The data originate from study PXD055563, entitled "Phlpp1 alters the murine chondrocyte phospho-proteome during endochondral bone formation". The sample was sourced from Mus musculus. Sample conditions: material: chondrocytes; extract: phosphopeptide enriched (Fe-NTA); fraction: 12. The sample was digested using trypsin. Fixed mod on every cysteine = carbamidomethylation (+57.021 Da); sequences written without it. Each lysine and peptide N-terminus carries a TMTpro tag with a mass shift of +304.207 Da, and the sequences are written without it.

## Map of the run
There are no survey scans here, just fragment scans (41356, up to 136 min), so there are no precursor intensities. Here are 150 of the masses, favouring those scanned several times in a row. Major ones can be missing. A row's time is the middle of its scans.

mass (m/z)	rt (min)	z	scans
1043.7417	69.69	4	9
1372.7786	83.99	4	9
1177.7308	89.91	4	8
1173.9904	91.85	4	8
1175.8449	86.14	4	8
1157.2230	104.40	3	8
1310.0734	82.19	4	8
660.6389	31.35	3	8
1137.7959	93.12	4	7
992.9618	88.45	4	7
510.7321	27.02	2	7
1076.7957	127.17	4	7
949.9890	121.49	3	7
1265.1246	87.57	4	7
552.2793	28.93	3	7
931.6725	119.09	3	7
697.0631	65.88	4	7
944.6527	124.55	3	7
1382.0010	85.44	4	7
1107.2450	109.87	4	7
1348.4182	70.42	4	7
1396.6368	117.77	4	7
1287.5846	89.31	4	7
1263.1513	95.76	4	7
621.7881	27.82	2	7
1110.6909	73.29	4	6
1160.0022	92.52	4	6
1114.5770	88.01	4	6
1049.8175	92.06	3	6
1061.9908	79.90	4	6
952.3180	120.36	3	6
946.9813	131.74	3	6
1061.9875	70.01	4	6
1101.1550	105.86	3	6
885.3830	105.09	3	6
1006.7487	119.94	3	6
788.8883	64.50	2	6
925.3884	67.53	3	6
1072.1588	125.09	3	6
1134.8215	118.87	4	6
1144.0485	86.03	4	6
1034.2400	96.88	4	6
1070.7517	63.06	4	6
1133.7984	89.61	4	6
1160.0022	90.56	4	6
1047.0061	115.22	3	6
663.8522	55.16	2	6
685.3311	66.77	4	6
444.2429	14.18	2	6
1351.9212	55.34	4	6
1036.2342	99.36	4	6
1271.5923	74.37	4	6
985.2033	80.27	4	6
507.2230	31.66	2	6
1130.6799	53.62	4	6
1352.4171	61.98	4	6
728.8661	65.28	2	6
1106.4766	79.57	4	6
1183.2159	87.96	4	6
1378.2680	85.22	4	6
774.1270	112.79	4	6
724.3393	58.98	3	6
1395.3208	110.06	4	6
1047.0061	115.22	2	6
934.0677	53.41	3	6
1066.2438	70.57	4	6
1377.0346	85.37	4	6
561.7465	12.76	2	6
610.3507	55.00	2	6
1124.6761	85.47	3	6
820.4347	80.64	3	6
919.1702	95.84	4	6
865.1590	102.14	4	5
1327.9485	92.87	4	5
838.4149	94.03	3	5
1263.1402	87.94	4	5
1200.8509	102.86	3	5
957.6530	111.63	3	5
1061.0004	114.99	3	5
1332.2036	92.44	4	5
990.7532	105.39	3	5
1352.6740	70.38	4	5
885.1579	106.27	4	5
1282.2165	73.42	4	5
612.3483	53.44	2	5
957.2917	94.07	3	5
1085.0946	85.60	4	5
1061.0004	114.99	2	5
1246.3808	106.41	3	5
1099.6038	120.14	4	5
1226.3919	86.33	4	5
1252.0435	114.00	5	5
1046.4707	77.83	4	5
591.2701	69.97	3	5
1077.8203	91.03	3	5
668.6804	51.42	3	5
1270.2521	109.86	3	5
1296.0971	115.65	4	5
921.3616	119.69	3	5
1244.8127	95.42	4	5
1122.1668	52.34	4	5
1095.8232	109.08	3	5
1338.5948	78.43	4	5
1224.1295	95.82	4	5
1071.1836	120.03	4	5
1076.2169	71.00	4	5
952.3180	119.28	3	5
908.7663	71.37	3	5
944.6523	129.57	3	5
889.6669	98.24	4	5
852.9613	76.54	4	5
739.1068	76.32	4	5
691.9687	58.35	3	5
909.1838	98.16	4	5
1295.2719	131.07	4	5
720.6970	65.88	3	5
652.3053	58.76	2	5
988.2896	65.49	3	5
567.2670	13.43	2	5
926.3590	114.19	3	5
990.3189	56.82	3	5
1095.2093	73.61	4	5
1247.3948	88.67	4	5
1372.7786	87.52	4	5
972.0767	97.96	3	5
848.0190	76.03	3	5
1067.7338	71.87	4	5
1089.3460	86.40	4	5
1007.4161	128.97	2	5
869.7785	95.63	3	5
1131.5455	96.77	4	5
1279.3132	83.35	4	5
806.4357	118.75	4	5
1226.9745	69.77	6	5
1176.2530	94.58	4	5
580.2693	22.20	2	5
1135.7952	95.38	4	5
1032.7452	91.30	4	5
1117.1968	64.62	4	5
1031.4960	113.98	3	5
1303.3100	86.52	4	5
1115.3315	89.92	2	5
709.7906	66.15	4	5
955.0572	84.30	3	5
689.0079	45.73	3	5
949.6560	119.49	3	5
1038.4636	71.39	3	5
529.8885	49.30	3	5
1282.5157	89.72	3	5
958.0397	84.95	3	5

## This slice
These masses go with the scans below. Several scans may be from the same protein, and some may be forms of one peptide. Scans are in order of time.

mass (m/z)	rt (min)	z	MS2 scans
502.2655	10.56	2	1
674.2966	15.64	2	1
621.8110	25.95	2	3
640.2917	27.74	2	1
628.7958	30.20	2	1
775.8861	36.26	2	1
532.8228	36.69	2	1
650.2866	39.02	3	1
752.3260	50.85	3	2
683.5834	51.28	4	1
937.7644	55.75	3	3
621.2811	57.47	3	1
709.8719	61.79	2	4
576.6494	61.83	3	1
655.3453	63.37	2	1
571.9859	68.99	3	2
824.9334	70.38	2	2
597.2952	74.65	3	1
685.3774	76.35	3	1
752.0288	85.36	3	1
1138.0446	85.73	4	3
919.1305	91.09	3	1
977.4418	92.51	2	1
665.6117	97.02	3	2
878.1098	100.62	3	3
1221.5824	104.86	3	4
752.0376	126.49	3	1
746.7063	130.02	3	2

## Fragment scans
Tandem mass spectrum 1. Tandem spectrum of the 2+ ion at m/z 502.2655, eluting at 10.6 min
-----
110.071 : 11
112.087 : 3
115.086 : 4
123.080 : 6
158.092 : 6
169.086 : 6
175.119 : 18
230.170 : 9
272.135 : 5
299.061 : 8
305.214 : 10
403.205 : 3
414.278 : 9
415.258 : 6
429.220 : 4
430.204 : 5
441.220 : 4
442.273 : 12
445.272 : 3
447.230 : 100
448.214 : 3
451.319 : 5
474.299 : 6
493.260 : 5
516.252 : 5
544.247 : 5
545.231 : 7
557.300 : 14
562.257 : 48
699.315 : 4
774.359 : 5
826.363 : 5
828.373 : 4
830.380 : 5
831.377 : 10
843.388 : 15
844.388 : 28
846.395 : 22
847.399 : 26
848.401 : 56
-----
Peak annotations:
ion	m/z
y5	447.230
y6	562.257
y1	175.119
b2	557.300
b1	442.273
imm(H)	110.071
cleaved tag	305.214
a1	414.278
y6-NH3	545.231
y1-NH3	158.092
y6-H2O	544.247
y5-NH3	430.204
parent-H2O^2	493.260
y3-NH3	272.135
y5-H2O	429.220
imm(R-NH3)	112.087
First choice: HN(deam)GTGGR (prob. 90%)
Source protein: Peptidyl-prolyl cis-trans isomerase A (Ppia, P17742) (or a close relative)

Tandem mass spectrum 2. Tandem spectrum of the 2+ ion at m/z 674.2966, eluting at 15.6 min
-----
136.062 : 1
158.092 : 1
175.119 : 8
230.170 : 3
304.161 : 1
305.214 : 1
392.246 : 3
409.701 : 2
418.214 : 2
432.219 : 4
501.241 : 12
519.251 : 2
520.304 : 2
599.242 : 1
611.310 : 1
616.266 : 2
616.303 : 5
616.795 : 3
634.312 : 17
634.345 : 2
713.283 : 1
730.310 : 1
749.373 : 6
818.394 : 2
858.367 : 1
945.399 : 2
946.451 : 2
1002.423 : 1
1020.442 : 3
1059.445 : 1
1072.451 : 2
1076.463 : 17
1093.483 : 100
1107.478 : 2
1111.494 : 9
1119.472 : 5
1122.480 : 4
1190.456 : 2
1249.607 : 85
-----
Peak annotations:
ion	m/z
y4-H3PO4	501.241
y1	175.119
b4	749.373
y3	432.219
b1	392.246
b5-H3PO4	818.394
b2	520.304
b3	634.345
b6-H3PO4	946.451
y5-H3PO4	616.266
y6-H3PO4	730.310
y2	304.161
y1-NH3	158.092
cleaved tag	305.214
y7-H3PO4	858.367
First choice: SQNDS(ph)QER (prob. 90%)
Source protein: Presenilin-1 (Psen1, P49769)

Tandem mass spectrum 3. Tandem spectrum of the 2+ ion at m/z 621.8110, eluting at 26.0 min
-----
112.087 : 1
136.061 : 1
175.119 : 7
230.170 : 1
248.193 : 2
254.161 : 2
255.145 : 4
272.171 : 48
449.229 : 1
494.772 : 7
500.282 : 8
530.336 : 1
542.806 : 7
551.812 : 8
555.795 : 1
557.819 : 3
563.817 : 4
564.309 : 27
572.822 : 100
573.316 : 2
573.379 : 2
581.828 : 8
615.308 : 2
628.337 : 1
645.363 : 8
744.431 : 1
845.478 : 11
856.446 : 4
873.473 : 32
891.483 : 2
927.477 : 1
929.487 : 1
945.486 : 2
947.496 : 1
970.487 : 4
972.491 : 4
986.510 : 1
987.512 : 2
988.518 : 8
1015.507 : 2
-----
Peak annotations:
ion	m/z
parent-H3PO4^2	572.822
y2	272.171
b5-H3PO4	873.473
y4	500.282
b3-H3PO4	645.363
y1	175.119
y2-NH3	255.145
y5	615.308
y2-H2O	254.161
b4-H3PO4	744.431
imm(R-NH3)	112.087
b2-H3PO4	530.336
First choice: S(ph)RDVEPR (prob. 99%)
Source protein: PWWP domain-containing protein 2B (Pwwp2b, E9Q9M8) (or a close relative)

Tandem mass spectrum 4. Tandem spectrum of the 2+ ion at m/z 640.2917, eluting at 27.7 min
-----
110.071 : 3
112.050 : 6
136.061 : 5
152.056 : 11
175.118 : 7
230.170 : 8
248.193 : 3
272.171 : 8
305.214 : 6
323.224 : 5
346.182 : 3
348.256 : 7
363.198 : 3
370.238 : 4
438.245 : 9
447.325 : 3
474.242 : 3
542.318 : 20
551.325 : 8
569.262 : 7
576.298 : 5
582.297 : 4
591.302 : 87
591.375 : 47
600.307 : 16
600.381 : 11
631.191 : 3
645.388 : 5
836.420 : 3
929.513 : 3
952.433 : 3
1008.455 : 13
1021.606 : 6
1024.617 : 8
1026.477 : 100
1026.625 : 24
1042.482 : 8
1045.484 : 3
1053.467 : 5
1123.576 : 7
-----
Peak annotations:
ion	m/z
parent-H3PO4^2	591.302
y1	175.118
cleaved tag	305.214
y5	474.242
b6-H3PO4	836.420
y4	346.182
First choice: GYGGS(ph)QGGGR (prob. 70%); GY(ph)GGSQGGGR (prob. 15%)
Source protein: TAF15 RNA polymerase II, TATA box binding protein (TBP)-associated factor (Taf15, Q8BQ46)

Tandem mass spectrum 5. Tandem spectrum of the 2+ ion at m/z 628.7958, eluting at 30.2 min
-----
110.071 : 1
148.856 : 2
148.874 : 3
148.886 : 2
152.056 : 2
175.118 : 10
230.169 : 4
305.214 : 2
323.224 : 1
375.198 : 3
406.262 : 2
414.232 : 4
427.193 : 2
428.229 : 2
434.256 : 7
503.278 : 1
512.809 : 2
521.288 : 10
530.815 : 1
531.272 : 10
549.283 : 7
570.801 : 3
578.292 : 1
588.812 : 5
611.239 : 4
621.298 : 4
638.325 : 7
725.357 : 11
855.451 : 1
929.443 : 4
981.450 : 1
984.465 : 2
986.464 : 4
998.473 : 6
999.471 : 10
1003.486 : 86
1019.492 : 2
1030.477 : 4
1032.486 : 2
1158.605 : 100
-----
Peak annotations:
ion	m/z
y7-H3PO4	725.357
b2	521.288
y1	175.118
b1	434.256
y6-H3PO4	638.325
y3	375.198
cleaved tag	305.214
a1	406.262
b6-H3PO4	855.451
b2-H2O	503.278
First choice: ESPPS(ph)AER (prob. 98%)
Source protein: Tensin-3 (Tns3, Q5SSZ5)

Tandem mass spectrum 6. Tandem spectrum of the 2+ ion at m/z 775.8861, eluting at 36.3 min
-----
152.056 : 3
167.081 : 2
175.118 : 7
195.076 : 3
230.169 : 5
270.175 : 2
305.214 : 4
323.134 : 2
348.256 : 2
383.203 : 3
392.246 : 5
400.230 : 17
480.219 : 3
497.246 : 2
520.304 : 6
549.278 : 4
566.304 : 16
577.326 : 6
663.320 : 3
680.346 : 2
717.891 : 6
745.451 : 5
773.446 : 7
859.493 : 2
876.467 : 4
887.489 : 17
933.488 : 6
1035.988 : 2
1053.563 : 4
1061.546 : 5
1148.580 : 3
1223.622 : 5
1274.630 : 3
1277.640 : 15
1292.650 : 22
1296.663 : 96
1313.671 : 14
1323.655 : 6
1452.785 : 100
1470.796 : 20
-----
Peak annotations:
ion	m/z
y3	400.230
b6	887.489
y5-H3PO4	566.304
y1	175.118
b5	773.446
y9-H3PO4	933.488
b3	577.326
b2	520.304
b1	392.246
a5	745.451
y10-H3PO4	1061.546
b8-H3PO4	1053.563
y8-H3PO4	876.467
cleaved tag	305.214
y3-NH3	383.203
a6	859.493
y6-H3PO4	680.346
First choice: SQGPVNPS(ph)PQR (prob. 99%)
Source protein: Breast cancer type 1 susceptibility protein homolog (Brca1, P48754)

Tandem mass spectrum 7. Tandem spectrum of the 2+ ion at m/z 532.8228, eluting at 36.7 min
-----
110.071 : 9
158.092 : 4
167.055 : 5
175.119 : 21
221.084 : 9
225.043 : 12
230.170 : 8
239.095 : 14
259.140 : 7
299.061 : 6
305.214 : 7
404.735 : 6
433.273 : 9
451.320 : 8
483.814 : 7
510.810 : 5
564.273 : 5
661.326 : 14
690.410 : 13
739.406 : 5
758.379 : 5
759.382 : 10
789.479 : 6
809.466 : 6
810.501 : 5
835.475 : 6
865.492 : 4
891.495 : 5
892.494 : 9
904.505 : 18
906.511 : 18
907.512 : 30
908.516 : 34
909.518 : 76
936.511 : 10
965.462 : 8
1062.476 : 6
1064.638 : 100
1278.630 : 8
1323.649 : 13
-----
Peak annotations:
ion	m/z
parent	1064.638
y1	175.119
b4	690.410
b1	433.273
cleaved tag	305.214
y2-NH3	259.140
b5	789.479
y1-NH3	158.092
First choice: QVTGVTR (prob. 90%)
Source protein: Nascent polypeptide-associated complex subunit alpha, muscle-specific form (Naca, P70670)

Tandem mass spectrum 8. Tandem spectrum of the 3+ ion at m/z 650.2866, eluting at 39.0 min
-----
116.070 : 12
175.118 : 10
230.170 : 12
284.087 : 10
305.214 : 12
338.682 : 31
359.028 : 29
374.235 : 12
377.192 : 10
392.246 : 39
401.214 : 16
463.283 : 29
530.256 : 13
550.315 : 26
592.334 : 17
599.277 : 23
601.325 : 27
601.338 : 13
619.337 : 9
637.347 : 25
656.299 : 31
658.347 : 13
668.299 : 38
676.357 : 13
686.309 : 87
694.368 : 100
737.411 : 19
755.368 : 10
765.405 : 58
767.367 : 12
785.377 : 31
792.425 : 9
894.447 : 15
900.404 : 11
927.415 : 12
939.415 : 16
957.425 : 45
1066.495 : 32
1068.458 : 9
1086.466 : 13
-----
Peak annotations:
ion	m/z
b5	694.368
y6-H3PO4	686.309
b6	765.405
y9-H3PO4	957.425
b1	392.246
b9	1066.495
y7-H3PO4	785.377
b2	463.283
b3	550.315
b4	637.347
y5-H3PO4	599.277
a6	737.411
y3	401.214
b7	894.447
y10-H3PO4	1086.466
y4	530.256
b5-H2O	676.357
y1	116.070
cleaved tag	305.214
y8-H3PO4	900.404
b4-H2O	619.337
First choice: SASSGAEGDVSS(ph)EREP (prob. 90%); SASSGAEGDVS(ph)SEREP (prob. 5%)
Source protein: D-aminoacyl-tRNA deacylase 1 (Dtd1, Q9DD18)

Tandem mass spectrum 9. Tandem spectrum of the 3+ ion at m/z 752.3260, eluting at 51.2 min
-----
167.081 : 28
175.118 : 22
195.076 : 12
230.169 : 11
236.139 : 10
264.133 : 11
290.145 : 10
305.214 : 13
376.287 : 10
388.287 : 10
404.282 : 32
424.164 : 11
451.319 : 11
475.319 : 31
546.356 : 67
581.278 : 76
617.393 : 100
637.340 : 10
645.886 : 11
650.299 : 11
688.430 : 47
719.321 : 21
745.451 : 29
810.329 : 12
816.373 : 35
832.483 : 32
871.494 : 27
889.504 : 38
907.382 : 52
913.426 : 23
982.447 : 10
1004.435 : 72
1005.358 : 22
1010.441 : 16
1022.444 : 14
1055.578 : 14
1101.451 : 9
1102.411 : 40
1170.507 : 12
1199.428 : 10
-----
Peak annotations:
ion	m/z
b4	617.393
y5	581.278
y9-H3PO4	1004.435
b3	546.356
y8-H3PO4	907.382
b5	688.430
y9	1102.411
b8	889.504
b1	404.282
b7	832.483
b2	475.319
b6	745.451
b8-H2O	871.494
y8	1005.358
y1	175.118
b10-H3PO4	1055.578
cleaved tag	305.214
y7-H3PO4	810.329
y6-H3PO4	650.299
a1	376.287
y2	290.145
First choice: VAAAAGSGPS(ph)PPCS(ph)PGHDR (prob. 99%)
Source protein: Phosphatidylinositol 4-kinase type 2-alpha (Pi4k2a, Q2TBE6)

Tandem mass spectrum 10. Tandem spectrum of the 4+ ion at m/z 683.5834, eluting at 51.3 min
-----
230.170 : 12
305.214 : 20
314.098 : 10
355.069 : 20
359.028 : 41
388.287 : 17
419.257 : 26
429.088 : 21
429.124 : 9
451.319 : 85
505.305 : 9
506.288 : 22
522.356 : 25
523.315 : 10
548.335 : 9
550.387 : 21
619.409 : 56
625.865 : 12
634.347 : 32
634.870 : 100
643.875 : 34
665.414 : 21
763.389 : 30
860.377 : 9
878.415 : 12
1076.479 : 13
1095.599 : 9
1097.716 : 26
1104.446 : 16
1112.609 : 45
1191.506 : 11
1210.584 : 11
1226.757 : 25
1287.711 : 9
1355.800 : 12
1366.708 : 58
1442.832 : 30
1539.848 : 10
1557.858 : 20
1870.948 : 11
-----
Peak annotations:
ion	m/z
y1	451.319
b3	634.347
b4	763.389
y7	1442.832
b1	419.257
y4	1097.716
y5	1226.757
b2	506.288
y2	550.387
y3	665.414
y8	1557.858
cleaved tag	305.214
b7-H3PO4	1076.479
y6	1355.800
b5	878.415
b8-H3PO4	1191.506
y11-H3PO4	1870.948
y8-H2O	1539.848
int(KD)	548.335
First choice: NSQEDS(ph)EDSEEKDVK (prob. 95%)
Source protein: Nuclear ubiquitous casein and cyclin-dependent kinase substrate 1 (Nucks1, Q80XU3)

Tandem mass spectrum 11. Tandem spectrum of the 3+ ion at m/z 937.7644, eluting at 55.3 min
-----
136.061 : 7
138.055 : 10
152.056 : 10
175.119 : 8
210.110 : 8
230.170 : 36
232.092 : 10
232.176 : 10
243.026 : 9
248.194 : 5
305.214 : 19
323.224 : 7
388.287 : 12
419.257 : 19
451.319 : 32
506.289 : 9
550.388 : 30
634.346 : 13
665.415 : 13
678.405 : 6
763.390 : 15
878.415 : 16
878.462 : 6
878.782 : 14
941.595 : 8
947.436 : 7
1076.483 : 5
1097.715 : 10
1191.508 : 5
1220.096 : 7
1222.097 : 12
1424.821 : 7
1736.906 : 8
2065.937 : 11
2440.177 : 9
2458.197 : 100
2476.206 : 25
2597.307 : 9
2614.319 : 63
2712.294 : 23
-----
Compared with scan 10, this peptide measures about 79.97 Da heavier. Recurring here: scan 10's b2, b3, b4, b5, y1, y2, y3 and y4.
Peak annotations:
ion	m/z
y1	451.319
y2	550.388
cleaved tag	305.214
b1	419.257
b5	878.415
b4	763.390
y3	665.415
b3	634.346
y4	1097.715
b2	506.289
b6-H3PO4	947.436
y7-H3PO4	1424.821
y6^2	678.405
b8-H3PO4	1191.508
b7-H3PO4	1076.483
First choice: NSQEDS(ph)EDS(ph)EEKDVK (prob. 99%)
Source protein: Nuclear ubiquitous casein and cyclin-dependent kinase substrate 1 (Nucks1, Q80XU3)

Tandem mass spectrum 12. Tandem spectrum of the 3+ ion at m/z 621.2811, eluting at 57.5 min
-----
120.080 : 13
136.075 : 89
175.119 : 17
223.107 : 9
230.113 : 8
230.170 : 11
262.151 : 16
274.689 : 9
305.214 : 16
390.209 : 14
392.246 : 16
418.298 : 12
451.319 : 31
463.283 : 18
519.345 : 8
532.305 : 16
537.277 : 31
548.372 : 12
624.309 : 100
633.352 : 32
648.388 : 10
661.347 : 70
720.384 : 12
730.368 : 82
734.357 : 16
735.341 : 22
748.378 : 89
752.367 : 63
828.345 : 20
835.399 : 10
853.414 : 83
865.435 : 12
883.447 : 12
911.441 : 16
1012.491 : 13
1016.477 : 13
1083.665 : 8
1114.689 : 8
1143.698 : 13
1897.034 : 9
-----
Peak annotations:
ion	m/z
y5	624.309
b5-H3PO4	748.378
imm(Y)	136.075
y7	853.414
b4-H3PO4	661.347
y6	752.367
y4	537.277
y6-NH3	735.341
b5-H2O	828.345
b2	463.283
y1	175.119
b1	392.246
b6-H3PO4	911.441
y2	262.151
cleaved tag	305.214
y6-H2O	734.357
b3-H3PO4	532.305
y3	390.209
b7-H3PO4	1012.491
imm(F)	120.080
y8	1016.477
y7-H2O	835.399
int(TQ)	230.113
First choice: SAS(ph)ESYTQSFQSR (prob. 98%)
Source protein: Phosphatidylinositol 4-kinase type 2-alpha (Pi4k2a, Q2TBE6)

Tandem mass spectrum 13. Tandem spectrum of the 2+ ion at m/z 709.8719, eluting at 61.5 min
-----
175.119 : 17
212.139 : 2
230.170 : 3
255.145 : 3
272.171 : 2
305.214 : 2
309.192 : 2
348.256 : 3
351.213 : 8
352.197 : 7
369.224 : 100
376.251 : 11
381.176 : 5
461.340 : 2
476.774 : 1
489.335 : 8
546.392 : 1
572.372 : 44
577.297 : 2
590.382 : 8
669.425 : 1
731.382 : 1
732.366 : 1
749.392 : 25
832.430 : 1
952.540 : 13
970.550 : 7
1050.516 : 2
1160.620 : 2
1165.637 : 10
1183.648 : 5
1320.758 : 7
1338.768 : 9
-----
Peak annotations:
ion	m/z
y3	369.224
b3-H3PO4	572.372
y7	749.392
y1	175.119
b7-H3PO4	952.540
b1	376.251
b2	489.335
y3-H2O	351.213
y3-NH3	352.197
int(PPAD)	381.176
a1	348.256
y2-NH3	255.145
y2	272.171
cleaved tag	305.214
b7	1050.516
a2	461.340
b4-H3PO4	669.425
y7-H2O	731.382
y8-H3PO4	832.430
y7-NH3	732.366
First choice: ALT(ph)PPADPPR (prob. 99%)
Source protein: PDZ and LIM domain protein 7 (Pdlim7, Q3TJD7)

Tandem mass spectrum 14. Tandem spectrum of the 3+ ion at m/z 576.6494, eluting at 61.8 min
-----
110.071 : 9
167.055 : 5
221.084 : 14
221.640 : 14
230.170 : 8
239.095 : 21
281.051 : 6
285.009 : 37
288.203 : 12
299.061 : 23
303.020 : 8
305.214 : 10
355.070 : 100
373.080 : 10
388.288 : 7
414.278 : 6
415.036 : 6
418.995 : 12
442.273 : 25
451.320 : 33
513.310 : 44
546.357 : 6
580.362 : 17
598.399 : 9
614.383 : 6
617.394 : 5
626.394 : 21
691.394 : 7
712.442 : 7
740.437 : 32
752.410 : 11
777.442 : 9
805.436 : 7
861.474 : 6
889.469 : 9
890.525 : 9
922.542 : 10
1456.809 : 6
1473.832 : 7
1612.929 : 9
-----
Peak annotations:
ion	m/z
b2	513.310
y1	451.320
b4	740.437
b1	442.273
b3	626.394
y2	580.362
b1^2	221.640
cleaved tag	305.214
b6-H3PO4	922.542
y4-H3PO4	777.442
y5-H3PO4	890.525
imm(H)	110.071
a3	598.399
a4	712.442
y3-NH3	691.394
a1	414.278
First choice: HALNLS(ph)QEK (prob. 99%)
Source protein: Breast cancer type 1 susceptibility protein homolog (Brca1, P48754)

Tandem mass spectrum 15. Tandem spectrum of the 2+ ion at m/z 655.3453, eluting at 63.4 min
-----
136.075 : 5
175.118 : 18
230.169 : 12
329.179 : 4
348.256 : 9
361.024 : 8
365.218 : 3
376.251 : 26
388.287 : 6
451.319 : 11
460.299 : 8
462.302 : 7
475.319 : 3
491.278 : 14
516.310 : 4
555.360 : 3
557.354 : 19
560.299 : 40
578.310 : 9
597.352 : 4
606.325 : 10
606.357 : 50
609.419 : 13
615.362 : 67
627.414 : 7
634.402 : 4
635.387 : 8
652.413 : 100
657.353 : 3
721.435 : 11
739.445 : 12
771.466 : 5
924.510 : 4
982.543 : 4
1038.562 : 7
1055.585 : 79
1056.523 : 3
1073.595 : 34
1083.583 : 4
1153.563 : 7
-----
Peak annotations:
ion	m/z
y6	652.413
parent-H3PO4^2	606.357
b3-H3PO4	560.299
b1	376.251
y1	175.118
b2	491.278
y7-H3PO4	721.435
a1	348.256
y6-NH3	635.387
b7-H3PO4	924.510
int(PPAV)	365.218
b4-H3PO4	657.353
y5	555.360
First choice: ADS(ph)PPAVIR (prob. 99%)
Source protein: Nascent polypeptide-associated complex subunit alpha, muscle-specific form (Naca, P70670)

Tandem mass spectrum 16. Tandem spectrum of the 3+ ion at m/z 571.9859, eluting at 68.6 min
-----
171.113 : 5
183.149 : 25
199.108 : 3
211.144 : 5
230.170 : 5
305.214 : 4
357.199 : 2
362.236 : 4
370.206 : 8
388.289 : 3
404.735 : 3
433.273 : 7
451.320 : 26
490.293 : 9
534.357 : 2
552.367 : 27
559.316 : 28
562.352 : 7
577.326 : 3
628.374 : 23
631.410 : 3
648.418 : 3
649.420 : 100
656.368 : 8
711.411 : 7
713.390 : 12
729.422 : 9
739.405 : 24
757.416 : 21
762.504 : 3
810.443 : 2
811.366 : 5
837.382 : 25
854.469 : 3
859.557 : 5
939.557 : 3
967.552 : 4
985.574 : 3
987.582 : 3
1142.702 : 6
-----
Peak annotations:
ion	m/z
y3	649.420
b4-H3PO4	559.316
y2	552.367
y1	451.320
int(PL-CO)	183.149
b6-H2O	837.382
b6-H3PO4	757.416
b3	490.293
b5-H3PO4	656.368
b2	433.273
int(PL)	211.144
int(PT-CO)	171.113
y5	859.557
b8-H3PO4	967.552
cleaved tag	305.214
b1	362.236
y3-H2O	631.410
b7-H3PO4	854.469
y4	762.504
int(PT)	199.108
y2-H2O	534.357
First choice: GAGS(ph)PTPLPTK (prob. 70%); GAGSPT(ph)PLPTK (prob. 30%)
Source protein: BRD4-interacting chromatin-remodeling complex-associated protein (Bicra, F8VPZ9)

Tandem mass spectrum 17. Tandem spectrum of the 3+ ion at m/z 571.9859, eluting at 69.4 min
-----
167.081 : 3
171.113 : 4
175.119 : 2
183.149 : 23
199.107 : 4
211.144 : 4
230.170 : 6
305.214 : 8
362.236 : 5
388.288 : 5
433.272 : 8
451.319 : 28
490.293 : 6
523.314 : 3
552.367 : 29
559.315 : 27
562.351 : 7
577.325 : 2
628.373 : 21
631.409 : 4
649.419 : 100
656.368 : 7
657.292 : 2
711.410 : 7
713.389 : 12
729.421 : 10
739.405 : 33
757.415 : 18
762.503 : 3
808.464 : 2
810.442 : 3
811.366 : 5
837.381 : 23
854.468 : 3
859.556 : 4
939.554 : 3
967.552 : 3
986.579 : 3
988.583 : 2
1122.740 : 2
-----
Peak annotations:
ion	m/z
y3	649.419
y2	552.367
y1	451.319
b4-H3PO4	559.315
int(PL-CO)	183.149
b6-H2O	837.381
b6-H3PO4	757.415
cleaved tag	305.214
b2	433.272
b5-H3PO4	656.368
b3	490.293
b1	362.236
int(PT-CO)	171.113
int(PL)	211.144
y5	859.556
int(PT)	199.107
y3-H2O	631.409
b8-H3PO4	967.552
y4	762.503
b7-H3PO4	854.468
b4	657.292
First choice: GAGS(ph)PTPLPTK (prob. 95%)
Source protein: BRD4-interacting chromatin-remodeling complex-associated protein (Bicra, F8VPZ9)

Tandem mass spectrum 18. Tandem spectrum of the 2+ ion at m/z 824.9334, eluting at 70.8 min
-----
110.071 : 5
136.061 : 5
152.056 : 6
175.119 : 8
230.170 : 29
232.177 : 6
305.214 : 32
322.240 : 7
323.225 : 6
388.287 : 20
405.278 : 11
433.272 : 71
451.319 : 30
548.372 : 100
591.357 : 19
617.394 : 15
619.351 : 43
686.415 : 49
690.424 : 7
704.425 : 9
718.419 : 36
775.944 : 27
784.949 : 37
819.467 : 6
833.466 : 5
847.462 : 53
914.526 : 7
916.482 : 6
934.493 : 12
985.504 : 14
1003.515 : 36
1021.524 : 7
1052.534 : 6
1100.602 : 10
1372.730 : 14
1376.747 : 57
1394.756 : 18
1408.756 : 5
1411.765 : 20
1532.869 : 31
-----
Peak annotations:
ion	m/z
y2	548.372
b1	433.272
b4	847.462
b2	619.351
b6-H3PO4	1003.515
b3	718.419
cleaved tag	305.214
y1	451.319
parent-H3PO4^2	775.944
a2	591.357
y3-H3PO4	617.394
b5	934.493
a1	405.278
y4-H3PO4	704.425
a3	690.424
a4	819.467
b5-H2O	916.482
y5-H3PO4	833.466
First choice: QWVESS(ph)PK (prob. 99%)
Source protein: Tensin-3 (Tns3, Q5SSZ5)

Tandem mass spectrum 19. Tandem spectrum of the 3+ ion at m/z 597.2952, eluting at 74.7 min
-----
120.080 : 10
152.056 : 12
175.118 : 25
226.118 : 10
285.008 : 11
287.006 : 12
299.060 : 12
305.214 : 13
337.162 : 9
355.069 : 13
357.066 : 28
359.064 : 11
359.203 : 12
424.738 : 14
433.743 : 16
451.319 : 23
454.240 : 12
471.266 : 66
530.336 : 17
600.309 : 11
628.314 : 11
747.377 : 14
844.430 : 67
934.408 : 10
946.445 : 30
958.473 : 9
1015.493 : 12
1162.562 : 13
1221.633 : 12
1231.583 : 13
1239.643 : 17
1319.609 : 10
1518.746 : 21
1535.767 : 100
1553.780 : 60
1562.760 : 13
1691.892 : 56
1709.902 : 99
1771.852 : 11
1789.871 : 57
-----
Peak annotations:
ion	m/z
y7	844.430
y4	471.266
parent	1789.871
b5	946.445
y1	175.118
b2-H3PO4	530.336
y6	747.377
b5-H3PO4^2	424.738
y11-H3PO4	1231.583
y10	1162.562
cleaved tag	305.214
y4-NH3	454.240
b8-H3PO4	1221.633
y9	1015.493
b2	628.314
y5	600.309
imm(F)	120.080
b8	1319.609
y8	958.473
First choice: RS(ph)FGNPFEPQAR (prob. 99%)
Source protein: Calcium/calmodulin-dependent protein kinase kinase 1 (Camkk1, Q8VBY2)

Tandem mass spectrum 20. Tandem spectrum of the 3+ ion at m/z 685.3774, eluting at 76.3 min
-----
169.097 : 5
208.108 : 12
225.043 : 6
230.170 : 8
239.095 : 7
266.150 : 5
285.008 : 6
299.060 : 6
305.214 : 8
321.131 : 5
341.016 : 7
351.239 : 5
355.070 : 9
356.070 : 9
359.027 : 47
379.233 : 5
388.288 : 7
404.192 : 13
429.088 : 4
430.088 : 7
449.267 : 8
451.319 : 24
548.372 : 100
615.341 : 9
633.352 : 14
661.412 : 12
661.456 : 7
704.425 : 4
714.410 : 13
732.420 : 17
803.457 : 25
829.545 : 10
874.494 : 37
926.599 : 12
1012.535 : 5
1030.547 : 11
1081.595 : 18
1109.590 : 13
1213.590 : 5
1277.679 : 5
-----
Peak annotations:
ion	m/z
y2	548.372
b7	874.494
b6	803.457
y1	451.319
b5	732.420
b4	633.352
b5-H2O	714.410
y6	926.599
b9-H3PO4	1030.547
y5	829.545
b4-H2O	615.341
b2	449.267
cleaved tag	305.214
y3	661.456
int(PPAI)	379.233
int(PPA)	266.150
int(PA)	169.097
a5	704.425
First choice: GSPSVAASS(ph)PPAIPK (prob. 90%); GSPSVAAS(ph)SPPAIPK (prob. 10%)
Source protein: Zinc finger protein 592 (Znf592, Q8BHZ4)

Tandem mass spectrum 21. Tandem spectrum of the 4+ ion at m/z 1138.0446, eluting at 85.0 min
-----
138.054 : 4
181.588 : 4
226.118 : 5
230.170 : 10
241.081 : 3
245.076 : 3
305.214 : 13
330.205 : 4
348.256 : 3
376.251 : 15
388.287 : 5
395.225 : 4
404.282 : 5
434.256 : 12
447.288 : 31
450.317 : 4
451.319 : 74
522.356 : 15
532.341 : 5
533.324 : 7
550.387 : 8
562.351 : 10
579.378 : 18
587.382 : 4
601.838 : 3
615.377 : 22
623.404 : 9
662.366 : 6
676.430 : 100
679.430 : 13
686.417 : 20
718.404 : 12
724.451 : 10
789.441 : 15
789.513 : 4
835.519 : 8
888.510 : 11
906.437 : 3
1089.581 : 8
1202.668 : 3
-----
Peak annotations:
ion	m/z
y1	451.319
b5	789.441
cleaved tag	305.214
y3	679.430
b4	718.404
b6	888.510
y5	835.519
b8	1089.581
y2	550.387
b2	532.341
b1	404.282
b9	1202.668
First choice: VQGEAVSNIQENTQT(ph)PTVQEESEEEEVDETGVEVK (prob. 40%); VQGEAVSNIQENTQTPTVQEES(ph)EEEEVDETGVEVK (prob. 15%); VQGEAVSNIQENTQTPTVQEESEEEEVDET(ph)GVEVK (prob. 15%); VQGEAVSNIQENT(ph)QTPTVQEESEEEEVDETGVEVK (prob. 10%)
Source protein: Nascent polypeptide-associated complex subunit alpha, muscle-specific form (Naca, P70670), if the peptide is right

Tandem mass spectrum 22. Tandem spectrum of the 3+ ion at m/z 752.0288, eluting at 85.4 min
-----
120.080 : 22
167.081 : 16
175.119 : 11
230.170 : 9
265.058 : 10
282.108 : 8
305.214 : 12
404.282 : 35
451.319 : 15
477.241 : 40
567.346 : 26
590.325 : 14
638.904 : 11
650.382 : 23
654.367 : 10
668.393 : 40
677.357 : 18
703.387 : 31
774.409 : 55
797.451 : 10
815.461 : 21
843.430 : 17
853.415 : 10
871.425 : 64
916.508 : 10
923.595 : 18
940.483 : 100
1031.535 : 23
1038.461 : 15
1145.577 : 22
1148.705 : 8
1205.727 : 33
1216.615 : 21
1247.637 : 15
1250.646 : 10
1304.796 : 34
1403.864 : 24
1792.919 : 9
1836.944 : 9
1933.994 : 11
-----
Peak annotations:
ion	m/z
y10-H3PO4	940.483
y8	774.409
b3	668.393
y5	477.241
b1	404.282
b2	567.346
b3-H2O	650.382
b6	1031.535
imm(F)	120.080
b7	1145.577
b4	815.461
b8	1216.615
y7	677.357
y9-H3PO4	843.430
y10	1038.461
y6	590.325
cleaved tag	305.214
y1	175.119
int(PS(ph))	265.058
b5	916.508
b4-H2O	797.451
First choice: VYTFTDNAPS(ph)PSIGSASR (prob. 99%)
Source protein: Zinc finger protein 608 (Znf608, Q56A10)

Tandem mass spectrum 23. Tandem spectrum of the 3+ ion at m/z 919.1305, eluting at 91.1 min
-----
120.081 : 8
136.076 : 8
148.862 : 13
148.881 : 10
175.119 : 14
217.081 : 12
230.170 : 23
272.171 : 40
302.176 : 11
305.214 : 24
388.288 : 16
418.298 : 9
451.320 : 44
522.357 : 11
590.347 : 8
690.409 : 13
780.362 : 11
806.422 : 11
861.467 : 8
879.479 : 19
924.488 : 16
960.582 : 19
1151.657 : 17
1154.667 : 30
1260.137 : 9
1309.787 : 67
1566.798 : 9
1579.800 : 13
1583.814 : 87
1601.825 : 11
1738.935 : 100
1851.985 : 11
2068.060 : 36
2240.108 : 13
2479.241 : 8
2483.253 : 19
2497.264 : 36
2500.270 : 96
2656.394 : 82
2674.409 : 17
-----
Peak annotations:
ion	m/z
y2	272.171
y19-H3PO4	2068.060
cleaved tag	305.214
y9-H3PO4	924.488
y1	175.119
y21-H3PO4	2240.108
b5	806.422
y17-H3PO4	1851.985
b1	418.298
b3	590.347
First choice: LGDSELALVCSQRPASLSQS(ph)PR (prob. 70%); LGDSELALVCSQRPASLS(ph)QSPR (prob. 10%); LGDSELALVCSQRPAS(ph)LSQSPR (prob. 10%)
Source protein: WD repeat-containing protein 91 (Wdr91, Q7TMQ7)

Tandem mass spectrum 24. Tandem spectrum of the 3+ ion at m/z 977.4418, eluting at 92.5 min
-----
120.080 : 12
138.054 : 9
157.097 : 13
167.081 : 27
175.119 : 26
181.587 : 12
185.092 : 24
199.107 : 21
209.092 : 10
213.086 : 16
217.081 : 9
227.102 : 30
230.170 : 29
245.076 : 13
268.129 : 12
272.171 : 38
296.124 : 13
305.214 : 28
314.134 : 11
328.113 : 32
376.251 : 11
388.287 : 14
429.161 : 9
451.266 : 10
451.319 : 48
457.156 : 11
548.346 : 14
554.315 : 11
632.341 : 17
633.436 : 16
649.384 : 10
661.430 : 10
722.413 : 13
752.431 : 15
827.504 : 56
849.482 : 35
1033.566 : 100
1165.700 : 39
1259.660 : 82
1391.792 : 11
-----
Peak annotations:
ion	m/z
y9	1033.566
y11	1259.660
y7	849.482
int(PDD)	328.113
cleaved tag	305.214
y1	175.119
y6	752.431
int(EPS-H2O)	296.124
int(PDDE)	457.156
int(EPS)	314.134
y3	451.266
int(DEPS)	429.161
First choice: ETEGT(ph)PDDEPSEPEPSPSTLIYR (prob. 70%); ET(ph)EGTPDDEPSEPEPSPSTLIYR (prob. 20%)
Source protein: Protein lin-37 homolog (Lin37, Q9D8N6)

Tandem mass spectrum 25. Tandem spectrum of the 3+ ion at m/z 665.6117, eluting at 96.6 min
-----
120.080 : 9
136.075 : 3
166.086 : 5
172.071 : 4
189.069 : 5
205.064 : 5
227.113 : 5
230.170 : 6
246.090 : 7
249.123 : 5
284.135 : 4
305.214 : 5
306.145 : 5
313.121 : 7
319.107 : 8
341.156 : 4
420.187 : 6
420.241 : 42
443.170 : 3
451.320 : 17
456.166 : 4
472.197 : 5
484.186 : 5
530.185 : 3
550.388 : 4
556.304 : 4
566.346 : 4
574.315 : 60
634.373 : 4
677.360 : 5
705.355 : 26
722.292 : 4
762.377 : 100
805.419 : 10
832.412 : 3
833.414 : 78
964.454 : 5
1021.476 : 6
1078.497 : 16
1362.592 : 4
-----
Peak annotations:
ion	m/z
b5	762.377
b6	833.414
b3	574.315
b1	420.241
b4	705.355
b9	1078.497
a6	805.419
imm(F)	120.080
int(GGGM(ox))	319.107
y2	313.121
int(GMG)	246.090
b8	1021.476
y5-CH4SO	420.187
y5	484.186
y1	166.086
b7	964.454
a4	677.360
int(GM)	189.069
y3-CH4SO	306.145
cleaved tag	305.214
y2-CH4SO	249.123
int(GM(ox))	205.064
b3-H2O	556.304
y9-CH4SO	722.292
int(GGG)	172.071
b13-H2O	1362.592
First choice: DPGMGAMGGMGGGMGGGM(ox)F (prob. 98%)
Source protein: 60 kDa heat shock protein, mitochondrial (Hspd1, P63038)

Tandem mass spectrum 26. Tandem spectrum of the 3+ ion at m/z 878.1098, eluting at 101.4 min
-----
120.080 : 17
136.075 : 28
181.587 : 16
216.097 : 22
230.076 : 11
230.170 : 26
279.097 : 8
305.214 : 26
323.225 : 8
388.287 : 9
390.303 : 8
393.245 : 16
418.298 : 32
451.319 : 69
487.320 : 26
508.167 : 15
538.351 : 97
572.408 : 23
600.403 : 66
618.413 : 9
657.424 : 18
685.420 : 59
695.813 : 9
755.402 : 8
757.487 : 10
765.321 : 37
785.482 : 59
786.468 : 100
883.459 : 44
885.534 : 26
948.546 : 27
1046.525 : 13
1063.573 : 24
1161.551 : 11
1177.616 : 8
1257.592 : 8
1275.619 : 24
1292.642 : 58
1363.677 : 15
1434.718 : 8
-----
Peak annotations:
ion	m/z
y4	786.468
y2	538.351
y1	451.319
b3-H3PO4	600.403
b5-H3PO4	785.482
y3	685.420
b9-H3PO4	1292.642
b5	883.459
b1	418.298
imm(Y)	136.075
b6-H3PO4	948.546
b2-H3PO4	487.320
y5	885.534
cleaved tag	305.214
b7-H3PO4	1063.573
int(SQ)	216.097
b4-H3PO4	657.424
imm(F)	120.080
b10-H3PO4	1363.677
int(YDND)	508.167
b6	1046.525
int(DN)	230.076
b7	1161.551
int(YD)	279.097
b8-H2O	1257.592
b4	755.402
b11-H3PO4	1434.718
b8-H3PO4	1177.616
a1	390.303
First choice: LS(ph)IGQYDNDAASQVTFSK (prob. 99%)
Source protein: Tensin-3 (Tns3, Q5SSZ5)

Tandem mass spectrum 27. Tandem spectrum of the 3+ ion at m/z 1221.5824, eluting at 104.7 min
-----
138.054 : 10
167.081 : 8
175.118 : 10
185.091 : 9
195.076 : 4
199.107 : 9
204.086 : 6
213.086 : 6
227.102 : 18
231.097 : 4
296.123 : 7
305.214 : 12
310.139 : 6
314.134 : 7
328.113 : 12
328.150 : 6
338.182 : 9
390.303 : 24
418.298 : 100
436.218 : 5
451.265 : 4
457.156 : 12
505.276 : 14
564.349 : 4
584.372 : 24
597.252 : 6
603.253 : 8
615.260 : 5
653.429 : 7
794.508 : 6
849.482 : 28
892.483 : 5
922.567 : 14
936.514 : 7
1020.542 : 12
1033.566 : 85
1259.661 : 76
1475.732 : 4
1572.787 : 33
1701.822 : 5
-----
Peak annotations:
ion	m/z
b1	418.298
y9	1033.566
y11	1259.661
y14	1572.787
y7	849.482
b3-H3PO4	584.372
a1	390.303
int(PE)	227.102
b6-H3PO4	922.567
int(PDD)	328.113
cleaved tag	305.214
int(PDDE)	457.156
b6	1020.542
y1	175.118
int(PS)	185.091
y2	338.182
int(TP)	199.107
int(PS(ph)PLQ)	603.253
int(PS-H2O)	167.081
int(TPD-H2O)	296.123
y8	936.514
int(TPD)	314.134
int(PET)	328.150
int(PD)	213.086
b5-H3PO4	794.508
int(PET-H2O)	310.139
y15	1701.822
int(PETEGT)	615.260
b5	892.483
int(ET)	231.097
y13	1475.732
y3	451.265
y4	564.349
First choice: IPS(ph)PLQPETEGTPDDEPSEPEPSPSTLIYR (prob. 99%)
Source protein: Protein lin-37 homolog (Lin37, Q9D8N6)

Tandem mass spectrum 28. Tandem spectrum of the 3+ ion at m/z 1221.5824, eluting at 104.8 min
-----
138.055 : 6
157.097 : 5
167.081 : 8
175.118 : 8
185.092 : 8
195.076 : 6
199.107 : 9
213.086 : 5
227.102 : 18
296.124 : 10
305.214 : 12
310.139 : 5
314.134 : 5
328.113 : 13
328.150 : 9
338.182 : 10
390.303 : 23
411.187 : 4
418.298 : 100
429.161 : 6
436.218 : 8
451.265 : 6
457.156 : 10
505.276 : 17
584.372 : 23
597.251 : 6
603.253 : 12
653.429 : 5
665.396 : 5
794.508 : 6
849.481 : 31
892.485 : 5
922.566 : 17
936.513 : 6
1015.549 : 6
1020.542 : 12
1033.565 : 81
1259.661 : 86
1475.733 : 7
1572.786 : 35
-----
Same precursor as scan 27 and at about the same time. Shared peaks include that scan's y2, y3, y7, y8, y9, y11, y13 and y14.
Peak annotations:
ion	m/z
b1	418.298
y11	1259.661
y9	1033.565
y14	1572.786
y7	849.481
a1	390.303
b3-H3PO4	584.372
int(PE)	227.102
b6-H3PO4	922.566
int(PDD)	328.113
int(PS(ph)PLQ)	603.253
b6	1020.542
cleaved tag	305.214
y2	338.182
int(PDDE)	457.156
int(TPD-H2O)	296.124
int(TP)	199.107
int(PET)	328.150
int(PS)	185.092
y1	175.118
int(PS-H2O)	167.081
y13	1475.733
y3	451.265
y9-H2O	1015.549
b5-H3PO4	794.508
int(TPDD)	429.161
y8	936.513
int(PS-CO)	157.097
int(PD)	213.086
y5	665.396
int(TPD)	314.134
int(PET-H2O)	310.139
b5	892.485
int(PSEP)	411.187
First choice: IPS(ph)PLQPETEGTPDDEPSEPEPSPSTLIYR (prob. 90%)
Source protein: Protein lin-37 homolog (Lin37, Q9D8N6)

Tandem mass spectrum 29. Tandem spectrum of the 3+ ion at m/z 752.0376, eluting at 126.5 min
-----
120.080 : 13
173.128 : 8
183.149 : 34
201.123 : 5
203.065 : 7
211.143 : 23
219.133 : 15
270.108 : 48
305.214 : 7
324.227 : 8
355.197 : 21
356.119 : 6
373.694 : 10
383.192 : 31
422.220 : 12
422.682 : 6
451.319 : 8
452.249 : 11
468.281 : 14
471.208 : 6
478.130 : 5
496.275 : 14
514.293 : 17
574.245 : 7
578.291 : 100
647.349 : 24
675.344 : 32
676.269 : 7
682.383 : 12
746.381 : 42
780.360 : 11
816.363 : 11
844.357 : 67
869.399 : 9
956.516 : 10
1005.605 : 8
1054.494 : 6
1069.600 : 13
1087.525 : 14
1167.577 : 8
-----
Peak annotations:
ion	m/z
b3-H3PO4	578.291
b5	844.357
int(PGD)	270.108
b5-H3PO4	746.381
int(PL-CO)	183.149
b4-H3PO4	675.344
int(LPGD)	383.192
int(PL)	211.143
y2	219.133
int(PGDLL)	496.275
y12	1087.525
b8-H3PO4	1069.600
b5-CH4SO	780.360
b1	452.249
a5	816.363
b7-H3PO4	956.516
b8	1167.577
int(PLL)	324.227
cleaved tag	305.214
b3	676.269
y7-H2O	574.245
int(SD)	203.065
b7	1054.494
y2-H2O	201.123
First choice: M(ox)GS(ph)PAPLLPGDLLGGGSDSI (prob. 90%)
Source protein: Trinucleotide repeat-containing gene 6B protein (Tnrc6b, Q8BKI2)

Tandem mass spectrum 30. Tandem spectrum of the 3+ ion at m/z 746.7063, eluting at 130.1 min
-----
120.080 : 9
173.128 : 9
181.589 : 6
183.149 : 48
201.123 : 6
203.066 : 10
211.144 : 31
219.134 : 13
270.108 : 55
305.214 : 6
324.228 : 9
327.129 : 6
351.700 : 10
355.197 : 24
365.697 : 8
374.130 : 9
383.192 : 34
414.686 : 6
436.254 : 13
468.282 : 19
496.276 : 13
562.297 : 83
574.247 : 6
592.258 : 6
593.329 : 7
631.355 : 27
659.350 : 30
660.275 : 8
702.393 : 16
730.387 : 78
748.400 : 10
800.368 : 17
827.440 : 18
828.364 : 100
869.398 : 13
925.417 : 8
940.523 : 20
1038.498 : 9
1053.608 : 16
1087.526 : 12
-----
Relative to scan 29, this peptide measures about 15.99 Da lighter. Shared peaks include scan 29's y2 and y12. Shifted by that mass: scan 29's b1 to 436.254, b3 to 660.275, b5 to 828.364, b7 to 1038.498.
Peak annotations:
ion	m/z
b5	828.364
b3-H3PO4	562.297
b5-H3PO4	730.387
int(PGD)	270.108
int(PL-CO)	183.149
int(LPGD)	383.192
int(PL)	211.144
b4-H3PO4	659.350
b7-H3PO4	940.523
b6-H3PO4	827.440
a5	800.368
b8-H3PO4	1053.608
y2	219.134
int(PGDLL)	496.276
b1	436.254
y12	1087.526
int(SD)	203.066
b7	1038.498
int(PLL)	324.228
b6	925.417
b3	660.275
int(PLLPGD)	593.329
cleaved tag	305.214
y7-H2O	574.247
y2-H2O	201.123
y7	592.258
First choice: MGS(ph)PAPLLPGDLLGGGSDSI (prob. 90%)
Source protein: Trinucleotide repeat-containing gene 6B protein (Tnrc6b, Q8BKI2)

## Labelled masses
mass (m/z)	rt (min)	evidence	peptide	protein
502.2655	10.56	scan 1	HN(deam)GTGGR	Ppia (or a close relative)
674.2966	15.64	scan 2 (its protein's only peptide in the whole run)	SQNDS(ph)QER	Psen1 (rests on one peptide)
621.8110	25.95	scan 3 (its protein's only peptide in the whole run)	S(ph)RDVEPR	Pwwp2b (or a close relative) (rests on one peptide)
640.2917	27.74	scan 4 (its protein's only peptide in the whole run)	GYGGS(ph)QGGGR (site uncertain)	Taf15 (rests on one peptide)
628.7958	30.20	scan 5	ESPPS(ph)AER	Tns3
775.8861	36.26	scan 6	SQGPVNPS(ph)PQR	Brca1
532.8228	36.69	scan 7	QVTGVTR	Naca
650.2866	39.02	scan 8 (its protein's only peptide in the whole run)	SASSGAEGDVSS(ph)EREP (site uncertain)	Dtd1 (rests on one peptide)
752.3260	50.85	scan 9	VAAAAGSGPS(ph)PPCS(ph)PGHDR	Pi4k2a
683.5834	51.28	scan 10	NSQEDS(ph)EDSEEKDVK	Nucks1
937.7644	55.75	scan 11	NSQEDS(ph)EDS(ph)EEKDVK	Nucks1
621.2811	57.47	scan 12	SAS(ph)ESYTQSFQSR	Pi4k2a
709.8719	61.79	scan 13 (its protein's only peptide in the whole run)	ALT(ph)PPADPPR	Pdlim7 (rests on one peptide)
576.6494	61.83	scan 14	HALNLS(ph)QEK	Brca1
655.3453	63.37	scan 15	ADS(ph)PPAVIR	Naca
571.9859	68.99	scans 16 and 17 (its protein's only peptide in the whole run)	GAGS(ph)PTPLPTK	Bicra (rests on one peptide)
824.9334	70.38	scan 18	QWVESS(ph)PK	Tns3
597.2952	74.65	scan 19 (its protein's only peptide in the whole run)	RS(ph)FGNPFEPQAR	Camkk1 (rests on one peptide)
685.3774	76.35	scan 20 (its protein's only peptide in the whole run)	GSPSVAASS(ph)PPAIPK (site uncertain)	Znf592 (rests on one peptide)
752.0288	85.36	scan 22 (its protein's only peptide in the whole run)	VYTFTDNAPS(ph)PSIGSASR	Znf608 (rests on one peptide)
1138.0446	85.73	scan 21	VQGEAVSNIQENTQT(ph)PTVQEESEEEEVDETGVEVK (only a guess)	Naca, if the peptide is right
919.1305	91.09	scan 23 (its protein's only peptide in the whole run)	LGDSELALVCSQRPASLSQS(ph)PR (site uncertain)	Wdr91 (rests on one peptide)
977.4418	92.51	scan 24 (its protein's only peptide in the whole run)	ETEGT(ph)PDDEPSEPEPSPSTLIYR (site uncertain)	Lin37 (rests on one peptide)
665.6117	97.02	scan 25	DPGMGAMGGMGGGMGGGM(ox)F	Hspd1
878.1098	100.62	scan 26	LS(ph)IGQYDNDAASQVTFSK	Tns3
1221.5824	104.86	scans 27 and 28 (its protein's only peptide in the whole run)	IPS(ph)PLQPETEGTPDDEPSEPEPSPSTLIYR	Lin37 (rests on one peptide)
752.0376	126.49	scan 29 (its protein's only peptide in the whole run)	M(ox)GS(ph)PAPLLPGDLLGGGSDSI	Tnrc6b (rests on one peptide)
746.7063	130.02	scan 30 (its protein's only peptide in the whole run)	MGS(ph)PAPLLPGDLLGGGSDSI	Tnrc6b (rests on one peptide)

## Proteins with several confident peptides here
- Scans 5, 18 and 26: 3 peptides of Tensin-3 (Tns3, Q5SSZ5). These scans cover residues 768-785 and 933-948 of its 1440 residues.
- Scans 6 and 14: 2 peptides of Breast cancer type 1 susceptibility protein homolog (Brca1, P48754). These scans cover residues 710-720 and 826-834 of its 1812 residues.
- Scans 7 and 15: 2 peptides of Nascent polypeptide-associated complex subunit alpha, muscle-specific form (Naca, P70670). These scans cover residues 563-571 and 2059-2065 of its 2187 residues. Scan 21 may belong here too.
- Scans 9 and 12: 2 peptides of Phosphatidylinositol 4-kinase type 2-alpha (Pi4k2a, Q2TBE6). These scans cover residues 38-56 and 460-472 of its 479 residues.
- Scans 24, 27 and 28: 2 peptides of Protein lin-37 homolog (Lin37, Q9D8N6). These scans cover residues 180-209 of its 246 residues.